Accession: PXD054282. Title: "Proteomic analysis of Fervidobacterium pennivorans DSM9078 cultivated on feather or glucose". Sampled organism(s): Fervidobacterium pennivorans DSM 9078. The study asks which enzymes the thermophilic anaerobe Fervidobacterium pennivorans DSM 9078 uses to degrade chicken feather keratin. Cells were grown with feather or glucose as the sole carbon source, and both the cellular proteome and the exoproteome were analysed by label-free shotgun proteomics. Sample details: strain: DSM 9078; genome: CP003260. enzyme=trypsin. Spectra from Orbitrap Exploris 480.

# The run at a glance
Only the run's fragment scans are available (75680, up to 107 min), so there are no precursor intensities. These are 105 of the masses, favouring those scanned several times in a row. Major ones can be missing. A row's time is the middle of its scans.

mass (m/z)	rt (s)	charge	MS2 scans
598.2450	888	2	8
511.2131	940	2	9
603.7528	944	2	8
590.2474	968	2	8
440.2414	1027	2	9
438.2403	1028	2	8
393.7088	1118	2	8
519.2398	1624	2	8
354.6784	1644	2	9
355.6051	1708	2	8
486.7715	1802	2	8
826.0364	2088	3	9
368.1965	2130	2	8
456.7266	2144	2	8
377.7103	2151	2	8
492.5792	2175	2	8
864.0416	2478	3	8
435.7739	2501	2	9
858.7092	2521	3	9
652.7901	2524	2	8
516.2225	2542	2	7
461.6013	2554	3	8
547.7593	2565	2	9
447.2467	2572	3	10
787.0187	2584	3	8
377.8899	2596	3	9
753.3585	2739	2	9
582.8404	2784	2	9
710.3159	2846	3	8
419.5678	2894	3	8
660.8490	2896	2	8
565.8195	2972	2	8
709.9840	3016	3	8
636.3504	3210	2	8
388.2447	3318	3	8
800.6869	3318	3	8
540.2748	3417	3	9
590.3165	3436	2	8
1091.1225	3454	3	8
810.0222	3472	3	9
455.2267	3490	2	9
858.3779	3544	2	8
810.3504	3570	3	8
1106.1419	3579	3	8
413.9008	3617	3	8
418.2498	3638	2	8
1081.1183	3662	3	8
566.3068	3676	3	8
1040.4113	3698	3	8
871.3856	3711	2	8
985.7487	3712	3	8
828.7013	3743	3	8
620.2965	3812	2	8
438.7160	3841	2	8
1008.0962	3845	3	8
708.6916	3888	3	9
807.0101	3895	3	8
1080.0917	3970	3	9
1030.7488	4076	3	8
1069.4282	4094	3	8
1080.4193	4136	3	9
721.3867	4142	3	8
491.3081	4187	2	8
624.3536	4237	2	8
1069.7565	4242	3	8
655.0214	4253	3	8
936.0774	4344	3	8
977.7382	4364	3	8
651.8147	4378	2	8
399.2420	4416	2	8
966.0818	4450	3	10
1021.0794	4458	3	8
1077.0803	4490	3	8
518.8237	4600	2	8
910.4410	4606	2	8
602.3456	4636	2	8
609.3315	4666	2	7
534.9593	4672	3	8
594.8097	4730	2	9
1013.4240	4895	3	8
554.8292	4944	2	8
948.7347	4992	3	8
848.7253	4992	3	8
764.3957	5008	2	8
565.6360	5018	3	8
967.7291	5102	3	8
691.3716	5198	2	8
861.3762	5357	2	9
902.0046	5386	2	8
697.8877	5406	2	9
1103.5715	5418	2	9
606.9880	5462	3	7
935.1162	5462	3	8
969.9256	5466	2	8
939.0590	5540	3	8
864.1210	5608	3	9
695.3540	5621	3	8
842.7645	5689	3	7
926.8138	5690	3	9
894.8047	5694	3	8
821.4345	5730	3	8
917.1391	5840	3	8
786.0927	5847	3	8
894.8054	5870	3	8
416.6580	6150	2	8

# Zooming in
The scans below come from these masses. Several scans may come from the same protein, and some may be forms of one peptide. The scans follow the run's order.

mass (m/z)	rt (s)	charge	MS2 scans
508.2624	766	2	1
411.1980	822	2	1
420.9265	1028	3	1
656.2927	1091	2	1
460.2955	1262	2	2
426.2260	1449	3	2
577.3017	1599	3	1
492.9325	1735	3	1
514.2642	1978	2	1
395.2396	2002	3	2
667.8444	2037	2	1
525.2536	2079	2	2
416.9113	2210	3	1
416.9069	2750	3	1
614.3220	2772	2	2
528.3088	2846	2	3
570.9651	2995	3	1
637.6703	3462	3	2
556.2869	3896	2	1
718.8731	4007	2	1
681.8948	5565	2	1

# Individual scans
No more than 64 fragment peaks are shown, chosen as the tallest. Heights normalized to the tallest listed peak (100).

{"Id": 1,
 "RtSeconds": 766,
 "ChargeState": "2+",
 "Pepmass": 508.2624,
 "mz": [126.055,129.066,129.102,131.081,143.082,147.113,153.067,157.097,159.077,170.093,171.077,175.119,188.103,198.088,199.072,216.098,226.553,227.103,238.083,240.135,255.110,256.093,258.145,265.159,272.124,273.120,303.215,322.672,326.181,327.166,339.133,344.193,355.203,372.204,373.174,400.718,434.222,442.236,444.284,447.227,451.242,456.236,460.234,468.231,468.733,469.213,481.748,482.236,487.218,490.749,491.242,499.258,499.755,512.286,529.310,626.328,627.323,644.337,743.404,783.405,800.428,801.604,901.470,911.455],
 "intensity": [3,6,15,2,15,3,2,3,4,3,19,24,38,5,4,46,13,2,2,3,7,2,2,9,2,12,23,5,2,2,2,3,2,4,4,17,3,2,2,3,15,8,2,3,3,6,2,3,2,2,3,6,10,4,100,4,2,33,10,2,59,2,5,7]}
Peaks accounted for: 175.119 [y1 +R]; 303.215 [y2 +K]; 529.310 [y4 +PE]; 265.159 [y4++]; 644.337 [y5 +D]; 322.672 [y5++]; 743.404 [y6 +V]; 372.204 [y6++]; 800.428 [y7 +G]; 400.718 [y7++]; 901.470 [y8 +T]; 451.242 [y8++]; 216.098 [b2 +NT]; 273.120 [b3 +G]; 487.218 [b5 +VD]; 512.286 [y4-NH3]; 626.328 [y5-H2O]; 783.405 [y7-NH3]; 442.236 [y8-H2O++]; 198.088 [b2-H2O]; 199.072 [b2-NH3]; 255.110 [b3-H2O]; 256.093 [b3-NH3]; 188.103 [a2]; 499.258 [parent-H2O++]; 499.755 [parent-NH3++]; 129.102 [GV-CO internal]; 131.081 [TG-CO internal]; 157.097 [GV internal]; 159.077 [TG internal]; 227.103 [PE internal]; 240.135 [EK-H2O internal]; 258.145 [EK internal]; 272.124 [GVD internal]; 373.174 [TGVD internal]
Sequence: NTGVDPEKR 99%

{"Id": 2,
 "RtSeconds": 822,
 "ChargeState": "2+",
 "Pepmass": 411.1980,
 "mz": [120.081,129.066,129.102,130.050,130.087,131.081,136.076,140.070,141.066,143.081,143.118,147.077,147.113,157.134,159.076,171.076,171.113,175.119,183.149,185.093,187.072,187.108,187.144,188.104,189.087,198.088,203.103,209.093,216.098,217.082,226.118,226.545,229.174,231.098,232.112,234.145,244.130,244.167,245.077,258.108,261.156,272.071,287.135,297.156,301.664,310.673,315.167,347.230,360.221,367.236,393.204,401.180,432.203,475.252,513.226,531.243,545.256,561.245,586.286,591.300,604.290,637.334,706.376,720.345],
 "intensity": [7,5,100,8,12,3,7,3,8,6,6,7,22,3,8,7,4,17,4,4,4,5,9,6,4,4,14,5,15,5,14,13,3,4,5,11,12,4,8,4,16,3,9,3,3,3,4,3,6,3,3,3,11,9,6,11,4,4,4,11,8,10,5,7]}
Peaks accounted for: 147.113 [y1 +K]; 234.145 [y2 +S]; 347.230 [y3 +I]; 591.300 [y5 +DE]; 720.345 [y6 +E]; 231.098 [b2 +TE]; 129.102 [y1-H2O]; 130.087 [y1-NH3]; 203.103 [a2]
Sequence: TEDEISK 95%

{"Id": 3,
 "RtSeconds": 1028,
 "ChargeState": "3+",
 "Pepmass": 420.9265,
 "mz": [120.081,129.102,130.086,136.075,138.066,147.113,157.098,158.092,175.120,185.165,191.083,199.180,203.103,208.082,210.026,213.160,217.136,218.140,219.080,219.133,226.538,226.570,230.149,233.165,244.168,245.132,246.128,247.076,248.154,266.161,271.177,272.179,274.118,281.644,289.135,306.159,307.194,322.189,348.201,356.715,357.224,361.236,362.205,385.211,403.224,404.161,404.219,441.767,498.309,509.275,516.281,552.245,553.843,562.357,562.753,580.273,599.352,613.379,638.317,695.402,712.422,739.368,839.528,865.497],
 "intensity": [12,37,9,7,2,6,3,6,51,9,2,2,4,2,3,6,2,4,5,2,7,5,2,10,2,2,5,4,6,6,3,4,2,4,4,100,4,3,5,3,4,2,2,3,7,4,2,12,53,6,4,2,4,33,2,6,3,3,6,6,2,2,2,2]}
Peaks accounted for: 175.120 [y1 +R]; 712.422 [y6]; 356.715 [y6++]; 441.767 [y8++ +GL]; 498.309 [y9++ +L]; 562.357 [y10++ +K]; 266.161 [b2 +HK]; 158.092 [y1-NH3]; 695.402 [y6-NH3]; 348.201 [y6-NH3++]; 865.497 [y8-NH3]; 553.843 [y10-NH3++]; 361.236 [b3-H2O]
Sequence: HKLGLPVRGQR 99%

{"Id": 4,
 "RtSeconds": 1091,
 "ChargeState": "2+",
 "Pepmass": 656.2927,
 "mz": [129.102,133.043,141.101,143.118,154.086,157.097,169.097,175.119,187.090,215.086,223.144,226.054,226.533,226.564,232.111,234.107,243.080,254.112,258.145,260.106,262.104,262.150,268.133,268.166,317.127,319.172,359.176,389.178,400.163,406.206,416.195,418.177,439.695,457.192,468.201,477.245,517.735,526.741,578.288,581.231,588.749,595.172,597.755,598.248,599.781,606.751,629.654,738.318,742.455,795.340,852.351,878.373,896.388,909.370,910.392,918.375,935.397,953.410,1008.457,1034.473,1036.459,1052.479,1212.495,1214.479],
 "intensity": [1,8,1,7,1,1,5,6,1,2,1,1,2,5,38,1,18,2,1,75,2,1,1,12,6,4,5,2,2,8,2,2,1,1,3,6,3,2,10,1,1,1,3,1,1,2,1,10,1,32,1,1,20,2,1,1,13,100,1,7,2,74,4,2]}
Peaks accounted for: none made
Sequence: none found

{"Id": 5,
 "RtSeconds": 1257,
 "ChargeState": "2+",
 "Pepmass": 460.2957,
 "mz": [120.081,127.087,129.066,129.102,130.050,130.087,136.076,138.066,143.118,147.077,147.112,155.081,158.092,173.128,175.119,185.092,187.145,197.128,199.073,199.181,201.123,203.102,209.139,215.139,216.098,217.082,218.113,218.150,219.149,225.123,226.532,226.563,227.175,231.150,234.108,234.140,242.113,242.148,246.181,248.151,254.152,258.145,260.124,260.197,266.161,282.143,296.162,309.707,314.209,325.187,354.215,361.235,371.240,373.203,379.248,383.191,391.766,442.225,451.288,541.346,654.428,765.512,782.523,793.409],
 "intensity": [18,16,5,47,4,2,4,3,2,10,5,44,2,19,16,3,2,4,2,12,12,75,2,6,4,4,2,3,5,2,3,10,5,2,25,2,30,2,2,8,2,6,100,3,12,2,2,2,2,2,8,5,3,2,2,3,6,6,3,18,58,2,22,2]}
Against scan 3, the neutral mass is about 341.18 Da lighter. Recurring here: scan 3's b2 and y1. Shifted by that mass, divided by the ion's charge: scan 3's y6 to 371.240 (y3 here), y10++ to 391.766 (y7++ here).
Peaks accounted for: 175.119 [y1 +R]; 371.240 [y3 +PV]; 541.346 [y5 +GL]; 654.428 [y6 +L]; 782.523 [y7 +K]; 391.766 [y7++]; 266.161 [b2 +HK]; 379.248 [b3 +L]; 158.092 [y1-NH3]; 354.215 [y3-NH3]; 248.151 [b2-H2O]; 361.235 [b3-H2O]; 451.288 [parent-H2O++]
Sequence: HKLGLPVR 99%

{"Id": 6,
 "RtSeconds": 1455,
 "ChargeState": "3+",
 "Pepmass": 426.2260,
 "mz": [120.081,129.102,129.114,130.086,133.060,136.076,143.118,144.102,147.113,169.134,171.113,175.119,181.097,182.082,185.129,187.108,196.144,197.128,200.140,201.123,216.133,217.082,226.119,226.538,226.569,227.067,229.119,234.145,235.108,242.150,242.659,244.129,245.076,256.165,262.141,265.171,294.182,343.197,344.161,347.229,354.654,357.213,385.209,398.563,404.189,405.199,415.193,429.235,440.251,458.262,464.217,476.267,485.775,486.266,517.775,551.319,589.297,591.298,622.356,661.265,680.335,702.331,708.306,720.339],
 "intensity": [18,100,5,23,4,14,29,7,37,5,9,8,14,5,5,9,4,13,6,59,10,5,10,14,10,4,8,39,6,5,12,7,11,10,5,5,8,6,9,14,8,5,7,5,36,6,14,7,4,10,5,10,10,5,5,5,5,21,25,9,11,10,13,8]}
Against scan 2, the neutral mass is about 455.27 Da heavier. The peaks in common include that scan's y1, y2, y3, y5 and y6.
Peaks accounted for: 147.113 [y1 +K]; 234.145 [y2 +S]; 347.229 [y3 +I]; 476.267 [y4 +E]; 591.298 [y5 +D]; 720.339 [y6 +E]; 589.297 [y10++]; 343.197 [b3 +VKD]; 129.102 [y1-H2O]; 130.086 [y1-NH3]; 216.133 [y2-H2O]; 458.262 [y4-H2O]; 702.331 [y6-H2O]; 357.213 [KDL internal]
Sequence: VKDLTEDEISK 99%

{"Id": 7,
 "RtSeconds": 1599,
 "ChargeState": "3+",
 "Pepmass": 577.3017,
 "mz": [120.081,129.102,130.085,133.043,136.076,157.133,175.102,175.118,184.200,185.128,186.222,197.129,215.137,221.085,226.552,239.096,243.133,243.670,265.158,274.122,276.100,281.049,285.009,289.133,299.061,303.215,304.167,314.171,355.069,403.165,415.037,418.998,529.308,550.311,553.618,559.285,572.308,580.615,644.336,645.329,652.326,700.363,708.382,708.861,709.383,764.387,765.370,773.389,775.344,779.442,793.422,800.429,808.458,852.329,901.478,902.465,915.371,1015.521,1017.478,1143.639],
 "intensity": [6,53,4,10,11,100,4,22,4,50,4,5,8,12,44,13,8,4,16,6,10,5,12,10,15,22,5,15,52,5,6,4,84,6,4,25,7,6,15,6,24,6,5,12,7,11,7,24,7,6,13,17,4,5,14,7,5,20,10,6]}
Compared with scan 1, this peptide measures about 714.37 Da heavier. Recurring here: scan 1's y1, y2, y4, y4++, y5, y7 and y8.
Peaks accounted for: 175.118 [y1 +R]; 303.215 [y2 +K]; 529.308 [y4 +PE]; 265.158 [y4++]; 644.336 [y5 +D]; 800.429 [y7 +GV]; 901.478 [y8 +T]; 1015.521 [y9 +N]; 572.308 [y10++ +K]; 652.326 [y11++ +C[Carbamidomethyl]]; 708.861 [y12++ +I]; 773.389 [y13++ +E]; 185.128 [b2 +AL]; 314.171 [b3 +E]; 700.363 [y12-NH3++]; 764.387 [y13-H2O++]; 157.133 [a2]; 215.137 [LE-CO internal]; 243.133 [LE internal]; 274.122 [IC[Carbamidomethyl] internal]; 289.133 [C[Carbamidomethyl]K internal]; 403.165 [EIC[Carbamidomethyl] internal]; 133.043 [imm C(cam)]
Sequence: ALEIC[Carbamidomethyl]KNTGVDPEKR 99%

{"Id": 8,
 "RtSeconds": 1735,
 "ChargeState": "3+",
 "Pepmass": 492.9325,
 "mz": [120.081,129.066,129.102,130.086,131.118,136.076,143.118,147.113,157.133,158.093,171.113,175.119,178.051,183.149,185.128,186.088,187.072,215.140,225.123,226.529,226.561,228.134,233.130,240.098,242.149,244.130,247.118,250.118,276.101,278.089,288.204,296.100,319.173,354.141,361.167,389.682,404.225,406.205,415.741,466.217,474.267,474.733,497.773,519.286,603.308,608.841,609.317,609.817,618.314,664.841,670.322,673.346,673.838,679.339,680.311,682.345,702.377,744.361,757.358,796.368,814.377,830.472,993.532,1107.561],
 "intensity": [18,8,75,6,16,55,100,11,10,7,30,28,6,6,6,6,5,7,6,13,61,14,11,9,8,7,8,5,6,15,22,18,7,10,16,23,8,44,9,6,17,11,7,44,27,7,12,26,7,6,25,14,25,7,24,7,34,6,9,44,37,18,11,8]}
Peaks accounted for: 175.119 [y1 +R]; 288.204 [y2 +L]; 474.267 [y4 +GE]; 603.308 [y5 +E]; 702.377 [y6 +V]; 830.472 [y7 +K]; 415.741 [y7++]; 993.532 [y8 +Y]; 1107.561 [y9 +N]; 618.314 [y10++ +Q]; 682.345 [y11++ +Q]; 242.149 [b2 +IQ]; 158.093 [y1-NH3]; 609.317 [y10-H2O++]; 609.817 [y10-NH3++]; 673.346 [y11-H2O++]; 673.838 [y11-NH3++]; 225.123 [b2-NH3]; 406.205 [NYK internal]; 136.076 [imm Y]
Sequence: IQQNYKVEGELR 99%

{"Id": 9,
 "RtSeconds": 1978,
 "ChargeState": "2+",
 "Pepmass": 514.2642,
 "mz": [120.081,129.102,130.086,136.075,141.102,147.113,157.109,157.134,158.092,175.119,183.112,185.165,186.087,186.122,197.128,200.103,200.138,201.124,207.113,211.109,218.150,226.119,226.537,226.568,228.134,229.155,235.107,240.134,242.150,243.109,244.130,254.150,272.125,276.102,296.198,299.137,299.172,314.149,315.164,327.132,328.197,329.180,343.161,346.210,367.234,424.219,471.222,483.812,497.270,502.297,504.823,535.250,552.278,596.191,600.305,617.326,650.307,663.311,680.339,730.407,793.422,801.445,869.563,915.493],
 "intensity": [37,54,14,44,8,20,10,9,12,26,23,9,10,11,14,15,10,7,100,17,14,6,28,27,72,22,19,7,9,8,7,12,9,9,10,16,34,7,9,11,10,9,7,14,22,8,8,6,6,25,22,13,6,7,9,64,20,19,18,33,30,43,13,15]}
Peaks accounted for: 147.113 [y1 +K]; 424.219 [y3 +NY]; 552.278 [y4 +Q]; 680.339 [y5 +Q]; 793.422 [y6 +I]; 235.107 [b2 +SF]; 129.102 [y1-H2O]; 130.086 [y1-NH3]; 535.250 [y4-NH3]; 663.311 [y5-NH3]; 207.113 [a2]; 120.081 [imm F]; 136.075 [imm Y]
Sequence: SFIQQNYK 99%

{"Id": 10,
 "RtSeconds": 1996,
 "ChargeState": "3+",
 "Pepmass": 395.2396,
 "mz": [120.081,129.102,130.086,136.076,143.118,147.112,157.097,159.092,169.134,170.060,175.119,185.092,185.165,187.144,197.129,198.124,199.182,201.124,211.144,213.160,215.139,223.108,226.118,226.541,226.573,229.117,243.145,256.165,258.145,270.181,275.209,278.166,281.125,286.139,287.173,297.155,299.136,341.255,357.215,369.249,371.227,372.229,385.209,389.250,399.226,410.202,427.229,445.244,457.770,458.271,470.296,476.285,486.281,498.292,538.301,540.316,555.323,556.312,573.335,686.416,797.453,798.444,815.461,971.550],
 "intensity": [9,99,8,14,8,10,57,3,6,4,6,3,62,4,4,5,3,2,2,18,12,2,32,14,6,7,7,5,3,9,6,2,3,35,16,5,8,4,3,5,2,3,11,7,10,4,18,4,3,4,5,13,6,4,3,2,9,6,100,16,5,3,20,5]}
Peaks accounted for: 147.112 [y1 +K]; 275.209 [y2 +K]; 389.250 [y3 +N]; 476.285 [y4 +S]; 573.335 [y5 +P]; 287.173 [y5++]; 686.416 [y6 +I]; 815.461 [y7 +E]; 457.770 [y8++ +V]; 971.550 [y9 +G]; 486.281 [y9++]; 213.160 [b2 +IV]; 270.181 [b3 +G]; 369.249 [b4 +V]; 498.292 [b5 +E]; 129.102 [y1-H2O]; 130.086 [y1-NH3]; 372.229 [y3-NH3]; 458.271 [y4-H2O]; 555.323 [y5-H2O]; 556.312 [y5-NH3]; 278.166 [y5-H2O++]; 797.453 [y7-H2O]; 798.444 [y7-NH3]; 399.226 [y7-H2O++]; 185.165 [a2]; 341.255 [a4]; 470.296 [a5]; 157.097 [VG internal]; 185.092 [PS internal]; 201.124 [VE-CO internal]; 211.144 [IP internal]; 229.117 [VE internal]; 243.145 [NK internal]; 256.165 [VGV internal]; 281.125 [PSN-H2O internal]; 286.139 [GVE internal]; 299.136 [PSN internal]; 385.209 [VGVE internal]; 427.229 [PSNK internal]
Sequence: IVGVEIPSNKK 99%

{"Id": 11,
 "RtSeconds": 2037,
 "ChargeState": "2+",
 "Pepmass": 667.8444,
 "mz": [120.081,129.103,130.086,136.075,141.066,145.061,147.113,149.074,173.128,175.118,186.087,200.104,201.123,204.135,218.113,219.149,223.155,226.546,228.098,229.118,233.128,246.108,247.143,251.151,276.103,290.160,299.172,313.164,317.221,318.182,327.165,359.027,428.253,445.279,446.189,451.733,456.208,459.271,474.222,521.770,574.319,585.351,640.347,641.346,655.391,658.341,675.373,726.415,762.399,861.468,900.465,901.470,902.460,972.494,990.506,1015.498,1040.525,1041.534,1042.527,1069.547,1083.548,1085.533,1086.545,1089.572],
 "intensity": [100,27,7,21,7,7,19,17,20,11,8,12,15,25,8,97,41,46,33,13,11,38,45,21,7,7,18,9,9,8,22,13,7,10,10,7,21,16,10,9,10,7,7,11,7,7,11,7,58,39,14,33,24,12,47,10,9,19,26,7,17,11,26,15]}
Peaks accounted for: 147.113 [y1 +K]; 204.135 [y2 +G]; 317.221 [y3 +I]; 445.279 [y4 +Q]; 574.319 [y5 +E]; 675.373 [y6 +T]; 762.399 [y7 +S]; 861.468 [y8 +V]; 990.506 [y9 +E]; 1089.572 [y10 +V]; 145.061 [b2 +SG]; 246.108 [b3 +T]; 474.222 [b5 +VE]; 129.103 [y1-H2O]; 130.086 [y1-NH3]; 428.253 [y4-NH3]; 658.341 [y6-NH3]; 972.494 [y9-H2O]; 228.098 [b3-H2O]; 327.165 [b4-H2O]; 456.208 [b5-H2O]; 218.113 [a3]; 299.172 [QIG internal]; 446.189 [STEQ internal]
Sequence: SGTVEVSTEQIGK 99%

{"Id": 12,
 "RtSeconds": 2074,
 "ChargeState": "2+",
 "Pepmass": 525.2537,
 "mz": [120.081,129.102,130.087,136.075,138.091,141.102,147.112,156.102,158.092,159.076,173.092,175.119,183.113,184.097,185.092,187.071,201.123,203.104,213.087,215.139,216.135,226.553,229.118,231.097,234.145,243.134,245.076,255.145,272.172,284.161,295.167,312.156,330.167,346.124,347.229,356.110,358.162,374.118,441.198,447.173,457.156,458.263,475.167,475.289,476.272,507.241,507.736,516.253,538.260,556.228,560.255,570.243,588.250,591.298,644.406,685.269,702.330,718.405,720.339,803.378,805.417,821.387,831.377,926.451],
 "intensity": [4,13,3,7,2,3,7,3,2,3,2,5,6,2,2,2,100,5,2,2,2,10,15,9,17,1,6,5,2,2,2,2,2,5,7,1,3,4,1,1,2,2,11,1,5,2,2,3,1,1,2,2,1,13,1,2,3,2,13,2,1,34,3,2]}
Compared with scan 6, this peptide measures about 227.16 Da lighter. The peaks in common include scan 6's y1, y2, y3, y4, y5 and y6.
Peaks accounted for: 147.112 [y1 +K]; 234.145 [y2 +S]; 347.229 [y3 +I]; 476.272 [y4 +E]; 591.298 [y5 +D]; 720.339 [y6 +E]; 821.387 [y7 +T]; 229.118 [b2 +DL]; 330.167 [b3 +T]; 129.102 [y1-H2O]; 130.087 [y1-NH3]; 216.135 [y2-H2O]; 458.263 [y4-H2O]; 702.330 [y6-H2O]; 803.378 [y7-H2O]; 312.156 [b3-H2O]; 441.198 [b4-H2O]; 556.228 [b5-H2O]; 685.269 [b6-H2O]; 201.123 [a2]; 516.253 [parent-H2O++]; 203.104 [TE-CO internal]; 213.087 [TE-H2O internal]; 215.139 [LT internal]; 231.097 [TE internal]; 243.134 [EI internal]; 245.076 [ED internal]; 346.124 [TED internal]; 356.110 [EDE-H2O internal]; 358.162 [DEI internal]; 374.118 [EDE internal]; 475.167 [TEDE internal]
Sequence: DLTEDEISK 99%

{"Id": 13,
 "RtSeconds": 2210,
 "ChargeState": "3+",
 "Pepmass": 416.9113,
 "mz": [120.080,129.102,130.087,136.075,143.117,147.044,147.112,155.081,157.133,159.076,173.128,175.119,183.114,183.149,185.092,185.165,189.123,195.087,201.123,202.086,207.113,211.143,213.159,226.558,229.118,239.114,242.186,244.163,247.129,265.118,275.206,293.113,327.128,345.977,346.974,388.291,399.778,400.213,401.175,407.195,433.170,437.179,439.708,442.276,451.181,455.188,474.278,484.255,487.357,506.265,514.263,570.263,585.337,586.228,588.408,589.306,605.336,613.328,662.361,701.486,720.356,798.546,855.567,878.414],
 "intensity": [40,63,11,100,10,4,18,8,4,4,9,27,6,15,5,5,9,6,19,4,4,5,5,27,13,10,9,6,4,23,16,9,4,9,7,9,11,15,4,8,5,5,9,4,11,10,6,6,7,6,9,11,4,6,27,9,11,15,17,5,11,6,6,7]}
Peaks accounted for: 147.112 [y1 +K]; 275.206 [y2 +K]; 388.291 [y3 +I]; 487.357 [y4 +V]; 588.408 [y5 +T]; 701.486 [y6 +I]; 798.546 [y7 +P]; 399.778 [y7++]; 855.567 [y8 +G]; 293.113 [b2 +YE]; 451.181 [b4 +TG]; 129.102 [y1-H2O]; 130.087 [y1-NH3]; 433.170 [b4-H2O]; 265.118 [a2]; 136.075 [imm Y]
Sequence: YETGPITVIKK 99%

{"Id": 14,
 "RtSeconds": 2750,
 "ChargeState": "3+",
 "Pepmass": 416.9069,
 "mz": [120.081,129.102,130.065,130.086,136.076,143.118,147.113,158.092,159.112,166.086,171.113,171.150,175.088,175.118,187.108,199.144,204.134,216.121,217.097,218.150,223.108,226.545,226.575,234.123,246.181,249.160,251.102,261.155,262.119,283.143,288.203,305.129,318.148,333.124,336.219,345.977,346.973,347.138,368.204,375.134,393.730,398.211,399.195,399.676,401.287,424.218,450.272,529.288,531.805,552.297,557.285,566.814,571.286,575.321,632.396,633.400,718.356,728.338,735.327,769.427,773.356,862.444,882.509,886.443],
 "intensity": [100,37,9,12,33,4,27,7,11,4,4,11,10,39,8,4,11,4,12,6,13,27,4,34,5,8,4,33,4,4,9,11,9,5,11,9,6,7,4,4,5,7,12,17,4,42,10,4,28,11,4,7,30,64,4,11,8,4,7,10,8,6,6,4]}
Peaks accounted for: 175.118 [y1 +R]; 288.203 [y2 +L]; 401.287 [y3 +I]; 336.219 [y5++ +RN]; 393.730 [y6++ +D]; 450.272 [y7++ +I]; 531.805 [y8++ +Y]; 575.321 [y9++ +S]; 187.108 [b2 +VS]; 158.092 [y1-NH3]; 769.427 [y6-NH3]; 882.509 [y7-NH3]; 566.814 [y9-NH3++]; 529.288 [b9-NH3++]; 159.112 [a2]; 136.076 [imm Y]
Sequence: VSYIDRNILR 99%

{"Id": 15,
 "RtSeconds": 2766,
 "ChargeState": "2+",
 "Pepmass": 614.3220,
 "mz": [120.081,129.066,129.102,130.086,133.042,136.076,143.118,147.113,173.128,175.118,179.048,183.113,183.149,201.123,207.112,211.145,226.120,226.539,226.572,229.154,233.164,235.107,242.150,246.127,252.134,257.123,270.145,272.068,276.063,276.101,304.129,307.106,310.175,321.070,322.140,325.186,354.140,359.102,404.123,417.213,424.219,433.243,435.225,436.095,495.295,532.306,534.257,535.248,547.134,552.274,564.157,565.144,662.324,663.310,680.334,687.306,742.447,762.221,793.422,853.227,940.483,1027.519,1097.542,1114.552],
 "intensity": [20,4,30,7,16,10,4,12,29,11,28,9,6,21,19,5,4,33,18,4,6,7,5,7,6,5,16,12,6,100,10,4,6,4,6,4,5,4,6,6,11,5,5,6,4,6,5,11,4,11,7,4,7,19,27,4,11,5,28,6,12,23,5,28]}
Compared with scan 9, the neutral mass is about 200.12 Da heavier. The peaks in common include that scan's y1, y3, y4, y5 and y6. Moved by the same mass: scan 9's b2 to 435.225 (b4 here).
Peaks accounted for: 147.113 [y1 +K]; 310.175 [y2 +Y]; 424.219 [y3 +N]; 552.274 [y4 +Q]; 680.334 [y5 +Q]; 793.422 [y6 +I]; 940.483 [y7 +F]; 1027.519 [y8 +S]; 1114.552 [y9 +S]; 201.123 [b2 +IS]; 435.225 [b4 +SF]; 129.102 [y1-H2O]; 130.086 [y1-NH3]; 535.248 [y4-NH3]; 663.310 [y5-NH3]; 183.113 [b2-H2O]; 270.145 [b3-H2O]; 417.213 [b4-H2O]; 173.128 [a2]; 207.112 [SF-CO internal]; 235.107 [SF internal]; 242.150 [IQ internal]; 257.123 [QQ internal]; 304.129 [SSF-H2O internal]; 322.140 [SSF internal]; 120.081 [imm F]; 136.076 [imm Y]
Sequence: ISSFIQQNYK 99%

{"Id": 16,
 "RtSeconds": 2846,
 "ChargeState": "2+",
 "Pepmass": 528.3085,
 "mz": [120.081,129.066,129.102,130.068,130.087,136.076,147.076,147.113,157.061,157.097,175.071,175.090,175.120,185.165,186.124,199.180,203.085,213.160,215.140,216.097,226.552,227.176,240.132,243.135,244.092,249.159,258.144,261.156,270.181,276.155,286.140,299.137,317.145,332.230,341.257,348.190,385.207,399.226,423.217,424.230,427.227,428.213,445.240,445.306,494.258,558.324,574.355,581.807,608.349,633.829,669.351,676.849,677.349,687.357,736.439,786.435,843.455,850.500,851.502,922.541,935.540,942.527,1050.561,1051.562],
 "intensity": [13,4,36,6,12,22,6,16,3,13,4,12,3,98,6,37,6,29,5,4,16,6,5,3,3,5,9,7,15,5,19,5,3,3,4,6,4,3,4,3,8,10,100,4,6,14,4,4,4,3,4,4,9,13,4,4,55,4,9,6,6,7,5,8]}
Compared with scan 10, the neutral mass is about 128.09 Da lighter. The peaks in common include scan 10's b2, b3 and y1. Moved by the same mass: that scan's y3 to 261.156 (y2 here), y4 to 348.190 (y3 here), y5 to 445.240 (y4 here), y6 to 558.324 (y5 here), y9 to 843.455 (y8 here).
Peaks accounted for: 147.113 [y1 +K]; 261.156 [y2 +N]; 348.190 [y3 +S]; 445.240 [y4 +P]; 558.324 [y5 +I]; 786.435 [y7 +VE]; 843.455 [y8 +G]; 942.527 [y9 +V]; 213.160 [b2 +IV]; 270.181 [b3 +G]; 129.102 [y1-H2O]; 130.087 [y1-NH3]; 427.227 [y4-H2O]; 428.213 [y4-NH3]; 669.351 [y6-H2O]; 385.207 [y7-NH3++]; 185.165 [a2]; 157.097 [VG internal]; 215.140 [EI-CO internal]; 243.135 [EI internal]; 286.140 [GVE internal]; 299.137 [PSN internal]; 399.226 [GVEI internal]
Sequence: IVGVEIPSNK 99%

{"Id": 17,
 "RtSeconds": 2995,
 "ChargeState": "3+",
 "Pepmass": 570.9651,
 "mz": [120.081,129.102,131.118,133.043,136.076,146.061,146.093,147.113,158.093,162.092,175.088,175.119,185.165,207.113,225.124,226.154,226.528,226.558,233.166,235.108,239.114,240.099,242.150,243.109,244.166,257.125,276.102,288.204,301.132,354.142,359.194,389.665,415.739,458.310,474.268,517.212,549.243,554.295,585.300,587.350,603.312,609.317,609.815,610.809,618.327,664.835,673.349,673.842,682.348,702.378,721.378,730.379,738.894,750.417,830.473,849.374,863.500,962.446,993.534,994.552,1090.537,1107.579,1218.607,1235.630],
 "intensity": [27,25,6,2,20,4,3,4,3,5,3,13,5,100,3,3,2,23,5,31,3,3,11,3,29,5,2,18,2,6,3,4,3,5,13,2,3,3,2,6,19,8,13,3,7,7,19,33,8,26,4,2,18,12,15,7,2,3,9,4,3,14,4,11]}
Against scan 8, the neutral mass is about 234.10 Da heavier. Shared peaks include that scan's y5, y6, y7, y7++, y8, y9, y10++ and y11++.
Peaks accounted for: 175.119 [y1 +R]; 288.204 [y2 +L]; 474.268 [y4 +GE]; 603.312 [y5 +E]; 702.378 [y6 +V]; 830.473 [y7 +K]; 415.739 [y7++]; 993.534 [y8 +Y]; 1107.579 [y9 +N]; 554.295 [y9++]; 1235.630 [y10 +Q]; 618.327 [y10++]; 682.348 [y11++ +Q]; 738.894 [y12++ +I]; 235.108 [b2 +SF]; 158.093 [y1-NH3]; 585.300 [y5-H2O]; 1218.607 [y10-NH3]; 609.317 [y10-H2O++]; 609.815 [y10-NH3++]; 673.349 [y11-H2O++]; 673.842 [y11-NH3++]; 730.379 [y12-NH3++]; 610.809 [b10-NH3++]; 207.113 [a2]; 242.150 [IQ internal]; 243.109 [QN internal]; 257.125 [QQ internal]; 120.081 [imm F]; 136.076 [imm Y]
Sequence: SFIQQNYKVEGELR 99%

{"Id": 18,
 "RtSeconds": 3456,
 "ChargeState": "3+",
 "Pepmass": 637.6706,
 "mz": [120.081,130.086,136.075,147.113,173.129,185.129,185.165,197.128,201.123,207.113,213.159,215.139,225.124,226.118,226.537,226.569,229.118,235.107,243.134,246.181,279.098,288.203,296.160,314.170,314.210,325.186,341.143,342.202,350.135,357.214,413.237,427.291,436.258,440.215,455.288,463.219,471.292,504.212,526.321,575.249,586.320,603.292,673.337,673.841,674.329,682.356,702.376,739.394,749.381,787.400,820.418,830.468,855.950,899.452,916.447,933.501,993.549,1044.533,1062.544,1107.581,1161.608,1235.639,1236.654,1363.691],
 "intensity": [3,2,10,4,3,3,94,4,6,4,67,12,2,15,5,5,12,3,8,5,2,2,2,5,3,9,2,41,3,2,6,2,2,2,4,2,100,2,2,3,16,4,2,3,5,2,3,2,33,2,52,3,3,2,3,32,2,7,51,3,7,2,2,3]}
Compared with scan 17, this peptide measures about 200.12 Da heavier. Recurring here: that scan's y2, y6, y7, y8, y9, y10 and y11++.
Peaks accounted for: 288.203 [y2 +LR]; 702.376 [y6]; 830.468 [y7 +K]; 993.549 [y8 +Y]; 1107.581 [y9 +N]; 1235.639 [y10 +Q]; 1363.691 [y11 +Q]; 682.356 [y11++]; 855.950 [y14++ +SFI]; 899.452 [y15++ +S]; 201.123 [b2 +IS]; 673.337 [y11-H2O++]; 673.841 [y11-NH3++]; 787.400 [b7-NH3]; 173.129 [a2]; 120.081 [imm F]; 136.075 [imm Y]
Sequence: ISSFIQQNYKVEGELR 90%
Further peaks fit a co-eluting peptide: IVELAYDPQVK, charge 2, m/z 637.85; its peaks: 147.113 [y1]; 213.159 [b2]; 246.181 [y2]; 342.202 [b3]; 455.288 [b4]; 471.292 [y4]; 526.321 [b5]; 586.320 [y5]; 749.381 [y6]; 820.418 [y7]; 933.501 [y8]; 1062.544 [y9]; 1161.608 [y10]

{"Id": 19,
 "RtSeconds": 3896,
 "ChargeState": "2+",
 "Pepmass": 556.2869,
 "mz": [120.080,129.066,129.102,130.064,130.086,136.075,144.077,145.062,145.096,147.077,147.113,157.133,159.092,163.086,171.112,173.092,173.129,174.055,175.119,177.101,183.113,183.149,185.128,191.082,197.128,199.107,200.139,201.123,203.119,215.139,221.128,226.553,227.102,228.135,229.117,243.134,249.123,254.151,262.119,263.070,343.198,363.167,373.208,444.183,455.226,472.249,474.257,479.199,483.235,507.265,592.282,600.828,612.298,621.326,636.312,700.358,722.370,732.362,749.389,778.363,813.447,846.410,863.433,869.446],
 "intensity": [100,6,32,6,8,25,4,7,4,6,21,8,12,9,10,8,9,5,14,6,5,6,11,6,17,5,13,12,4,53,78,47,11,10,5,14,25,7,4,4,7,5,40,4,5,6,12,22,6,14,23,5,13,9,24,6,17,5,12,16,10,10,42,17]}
Peaks accounted for: 147.113 [y1 +K]; 373.208 [y3 +PE]; 474.257 [y4 +T]; 621.326 [y5 +F]; 722.370 [y6 +T]; 869.446 [y7 +F]; 243.134 [b2 +EI]; 129.102 [y1-H2O]; 130.086 [y1-NH3]; 229.117 [y4-NH3++]; 215.139 [a2]; 120.080 [imm F]
Sequence: EIFTFTPEK 99%

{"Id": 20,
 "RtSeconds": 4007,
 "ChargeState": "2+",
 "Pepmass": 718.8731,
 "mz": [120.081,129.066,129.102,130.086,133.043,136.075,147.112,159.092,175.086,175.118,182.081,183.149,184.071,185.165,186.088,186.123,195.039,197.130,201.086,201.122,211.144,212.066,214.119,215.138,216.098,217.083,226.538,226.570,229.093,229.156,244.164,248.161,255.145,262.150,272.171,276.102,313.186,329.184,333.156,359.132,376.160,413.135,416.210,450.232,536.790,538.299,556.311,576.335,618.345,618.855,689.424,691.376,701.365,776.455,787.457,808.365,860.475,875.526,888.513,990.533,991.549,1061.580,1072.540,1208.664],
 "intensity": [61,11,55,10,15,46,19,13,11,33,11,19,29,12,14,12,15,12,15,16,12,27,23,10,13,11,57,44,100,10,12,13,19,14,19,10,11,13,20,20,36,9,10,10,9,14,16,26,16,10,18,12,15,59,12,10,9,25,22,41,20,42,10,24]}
Peaks accounted for: 147.112 [y1 +K]; 248.161 [y2 +T]; 576.335 [y5 +SQI]; 689.424 [y6 +I]; 776.455 [y7 +S]; 875.526 [y8 +V]; 990.533 [y9 +D]; 1061.580 [y10 +A]; 1208.664 [y11 +F]; 229.093 [b2 +NN]; 376.160 [b3 +F]; 129.102 [y1-H2O]; 130.086 [y1-NH3]; 212.066 [b2-NH3]; 359.132 [b3-NH3]; 329.184 [ISQ internal]; 333.156 [NFA internal]; 120.081 [imm F]
Sequence: NNFADVSISQITK 99%

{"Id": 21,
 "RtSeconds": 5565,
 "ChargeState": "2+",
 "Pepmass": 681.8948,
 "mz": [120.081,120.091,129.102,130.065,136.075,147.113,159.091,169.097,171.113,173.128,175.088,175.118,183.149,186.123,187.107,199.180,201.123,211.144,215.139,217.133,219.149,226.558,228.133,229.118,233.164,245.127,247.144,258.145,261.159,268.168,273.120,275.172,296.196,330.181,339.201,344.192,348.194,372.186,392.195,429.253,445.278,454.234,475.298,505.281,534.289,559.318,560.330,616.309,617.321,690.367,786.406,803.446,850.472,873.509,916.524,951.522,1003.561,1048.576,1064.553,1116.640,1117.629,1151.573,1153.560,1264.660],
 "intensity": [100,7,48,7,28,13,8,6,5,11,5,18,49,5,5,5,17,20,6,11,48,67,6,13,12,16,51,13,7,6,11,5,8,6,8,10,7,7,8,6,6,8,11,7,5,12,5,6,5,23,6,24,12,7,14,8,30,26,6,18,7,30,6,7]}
Peaks accounted for: 147.113 [y1 +K]; 275.172 [y2 +Q]; 445.278 [y4 +GI]; 559.318 [y5 +N]; 690.367 [y6 +M]; 803.446 [y7 +I]; 916.524 [y8 +L]; 1003.561 [y9 +S]; 1116.640 [y10 +L]; 247.144 [b2 +VF]; 129.102 [y1-H2O]; 258.145 [y2-NH3]; 786.406 [y7-NH3]; 429.253 [b4-H2O]; 219.149 [a2]; 330.181 [FLS-H2O internal]; 348.194 [FLS internal]; 120.081 [imm F]
Sequence: VFLSLIMNGIQK 99%

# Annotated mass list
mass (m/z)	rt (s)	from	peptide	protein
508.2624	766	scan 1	NTGVDPEKR	rpsM
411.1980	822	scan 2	TEDEISK	rpsM
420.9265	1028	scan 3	HKLGLPVRGQR	rpsM
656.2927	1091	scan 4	unassigned	-
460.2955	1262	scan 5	HKLGLPVR	rpsM
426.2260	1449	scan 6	VKDLTEDEISK	rpsM
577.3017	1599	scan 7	ALEIC[Carbamidomethyl]KNTGVDPEKR	rpsM
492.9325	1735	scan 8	IQQNYKVEGELR	rpsM
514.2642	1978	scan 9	SFIQQNYK	rpsM
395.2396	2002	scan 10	IVGVEIPSNKK	rpsM
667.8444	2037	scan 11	SGTVEVSTEQIGK	nrdR
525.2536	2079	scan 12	DLTEDEISK	rpsM
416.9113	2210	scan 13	YETGPITVIKK	nrdR
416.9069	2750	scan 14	VSYIDRNILR	nusB
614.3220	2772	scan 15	ISSFIQQNYK	rpsM
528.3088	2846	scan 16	IVGVEIPSNK	rpsM
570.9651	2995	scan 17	SFIQQNYKVEGELR	rpsM
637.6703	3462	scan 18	ISSFIQQNYKVEGELR	rpsM
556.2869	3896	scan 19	EIFTFTPEK	Transcriptional regulator (H9UB71)
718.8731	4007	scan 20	NNFADVSISQITK	Transcriptional regulator (H9UB71)
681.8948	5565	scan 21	VFLSLIMNGIQK	Transcriptional regulator (H9UB71)

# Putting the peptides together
- Scans 1, 2, 3, 5, 6, 7, 8, 9, 10, 12, 15, 16, 17 and 18: 14 peptides of Small ribosomal subunit protein uS13 (rpsM, H9UD72). These scans cover residues 4-14, 30-71 and 92-102 of its 123 residues.
- Scans 11 and 13: 2 peptides of Transcriptional repressor NrdR (nrdR, H9UDE9). These scans cover residues 44-54 and 98-110 of its 156 residues.
- Scans 19, 20 and 21: 3 peptides of Transcriptional regulator (Ferpe_0635, H9UB71). These scans cover residues 46-58, 176-187 and 198-206 of its 413 residues.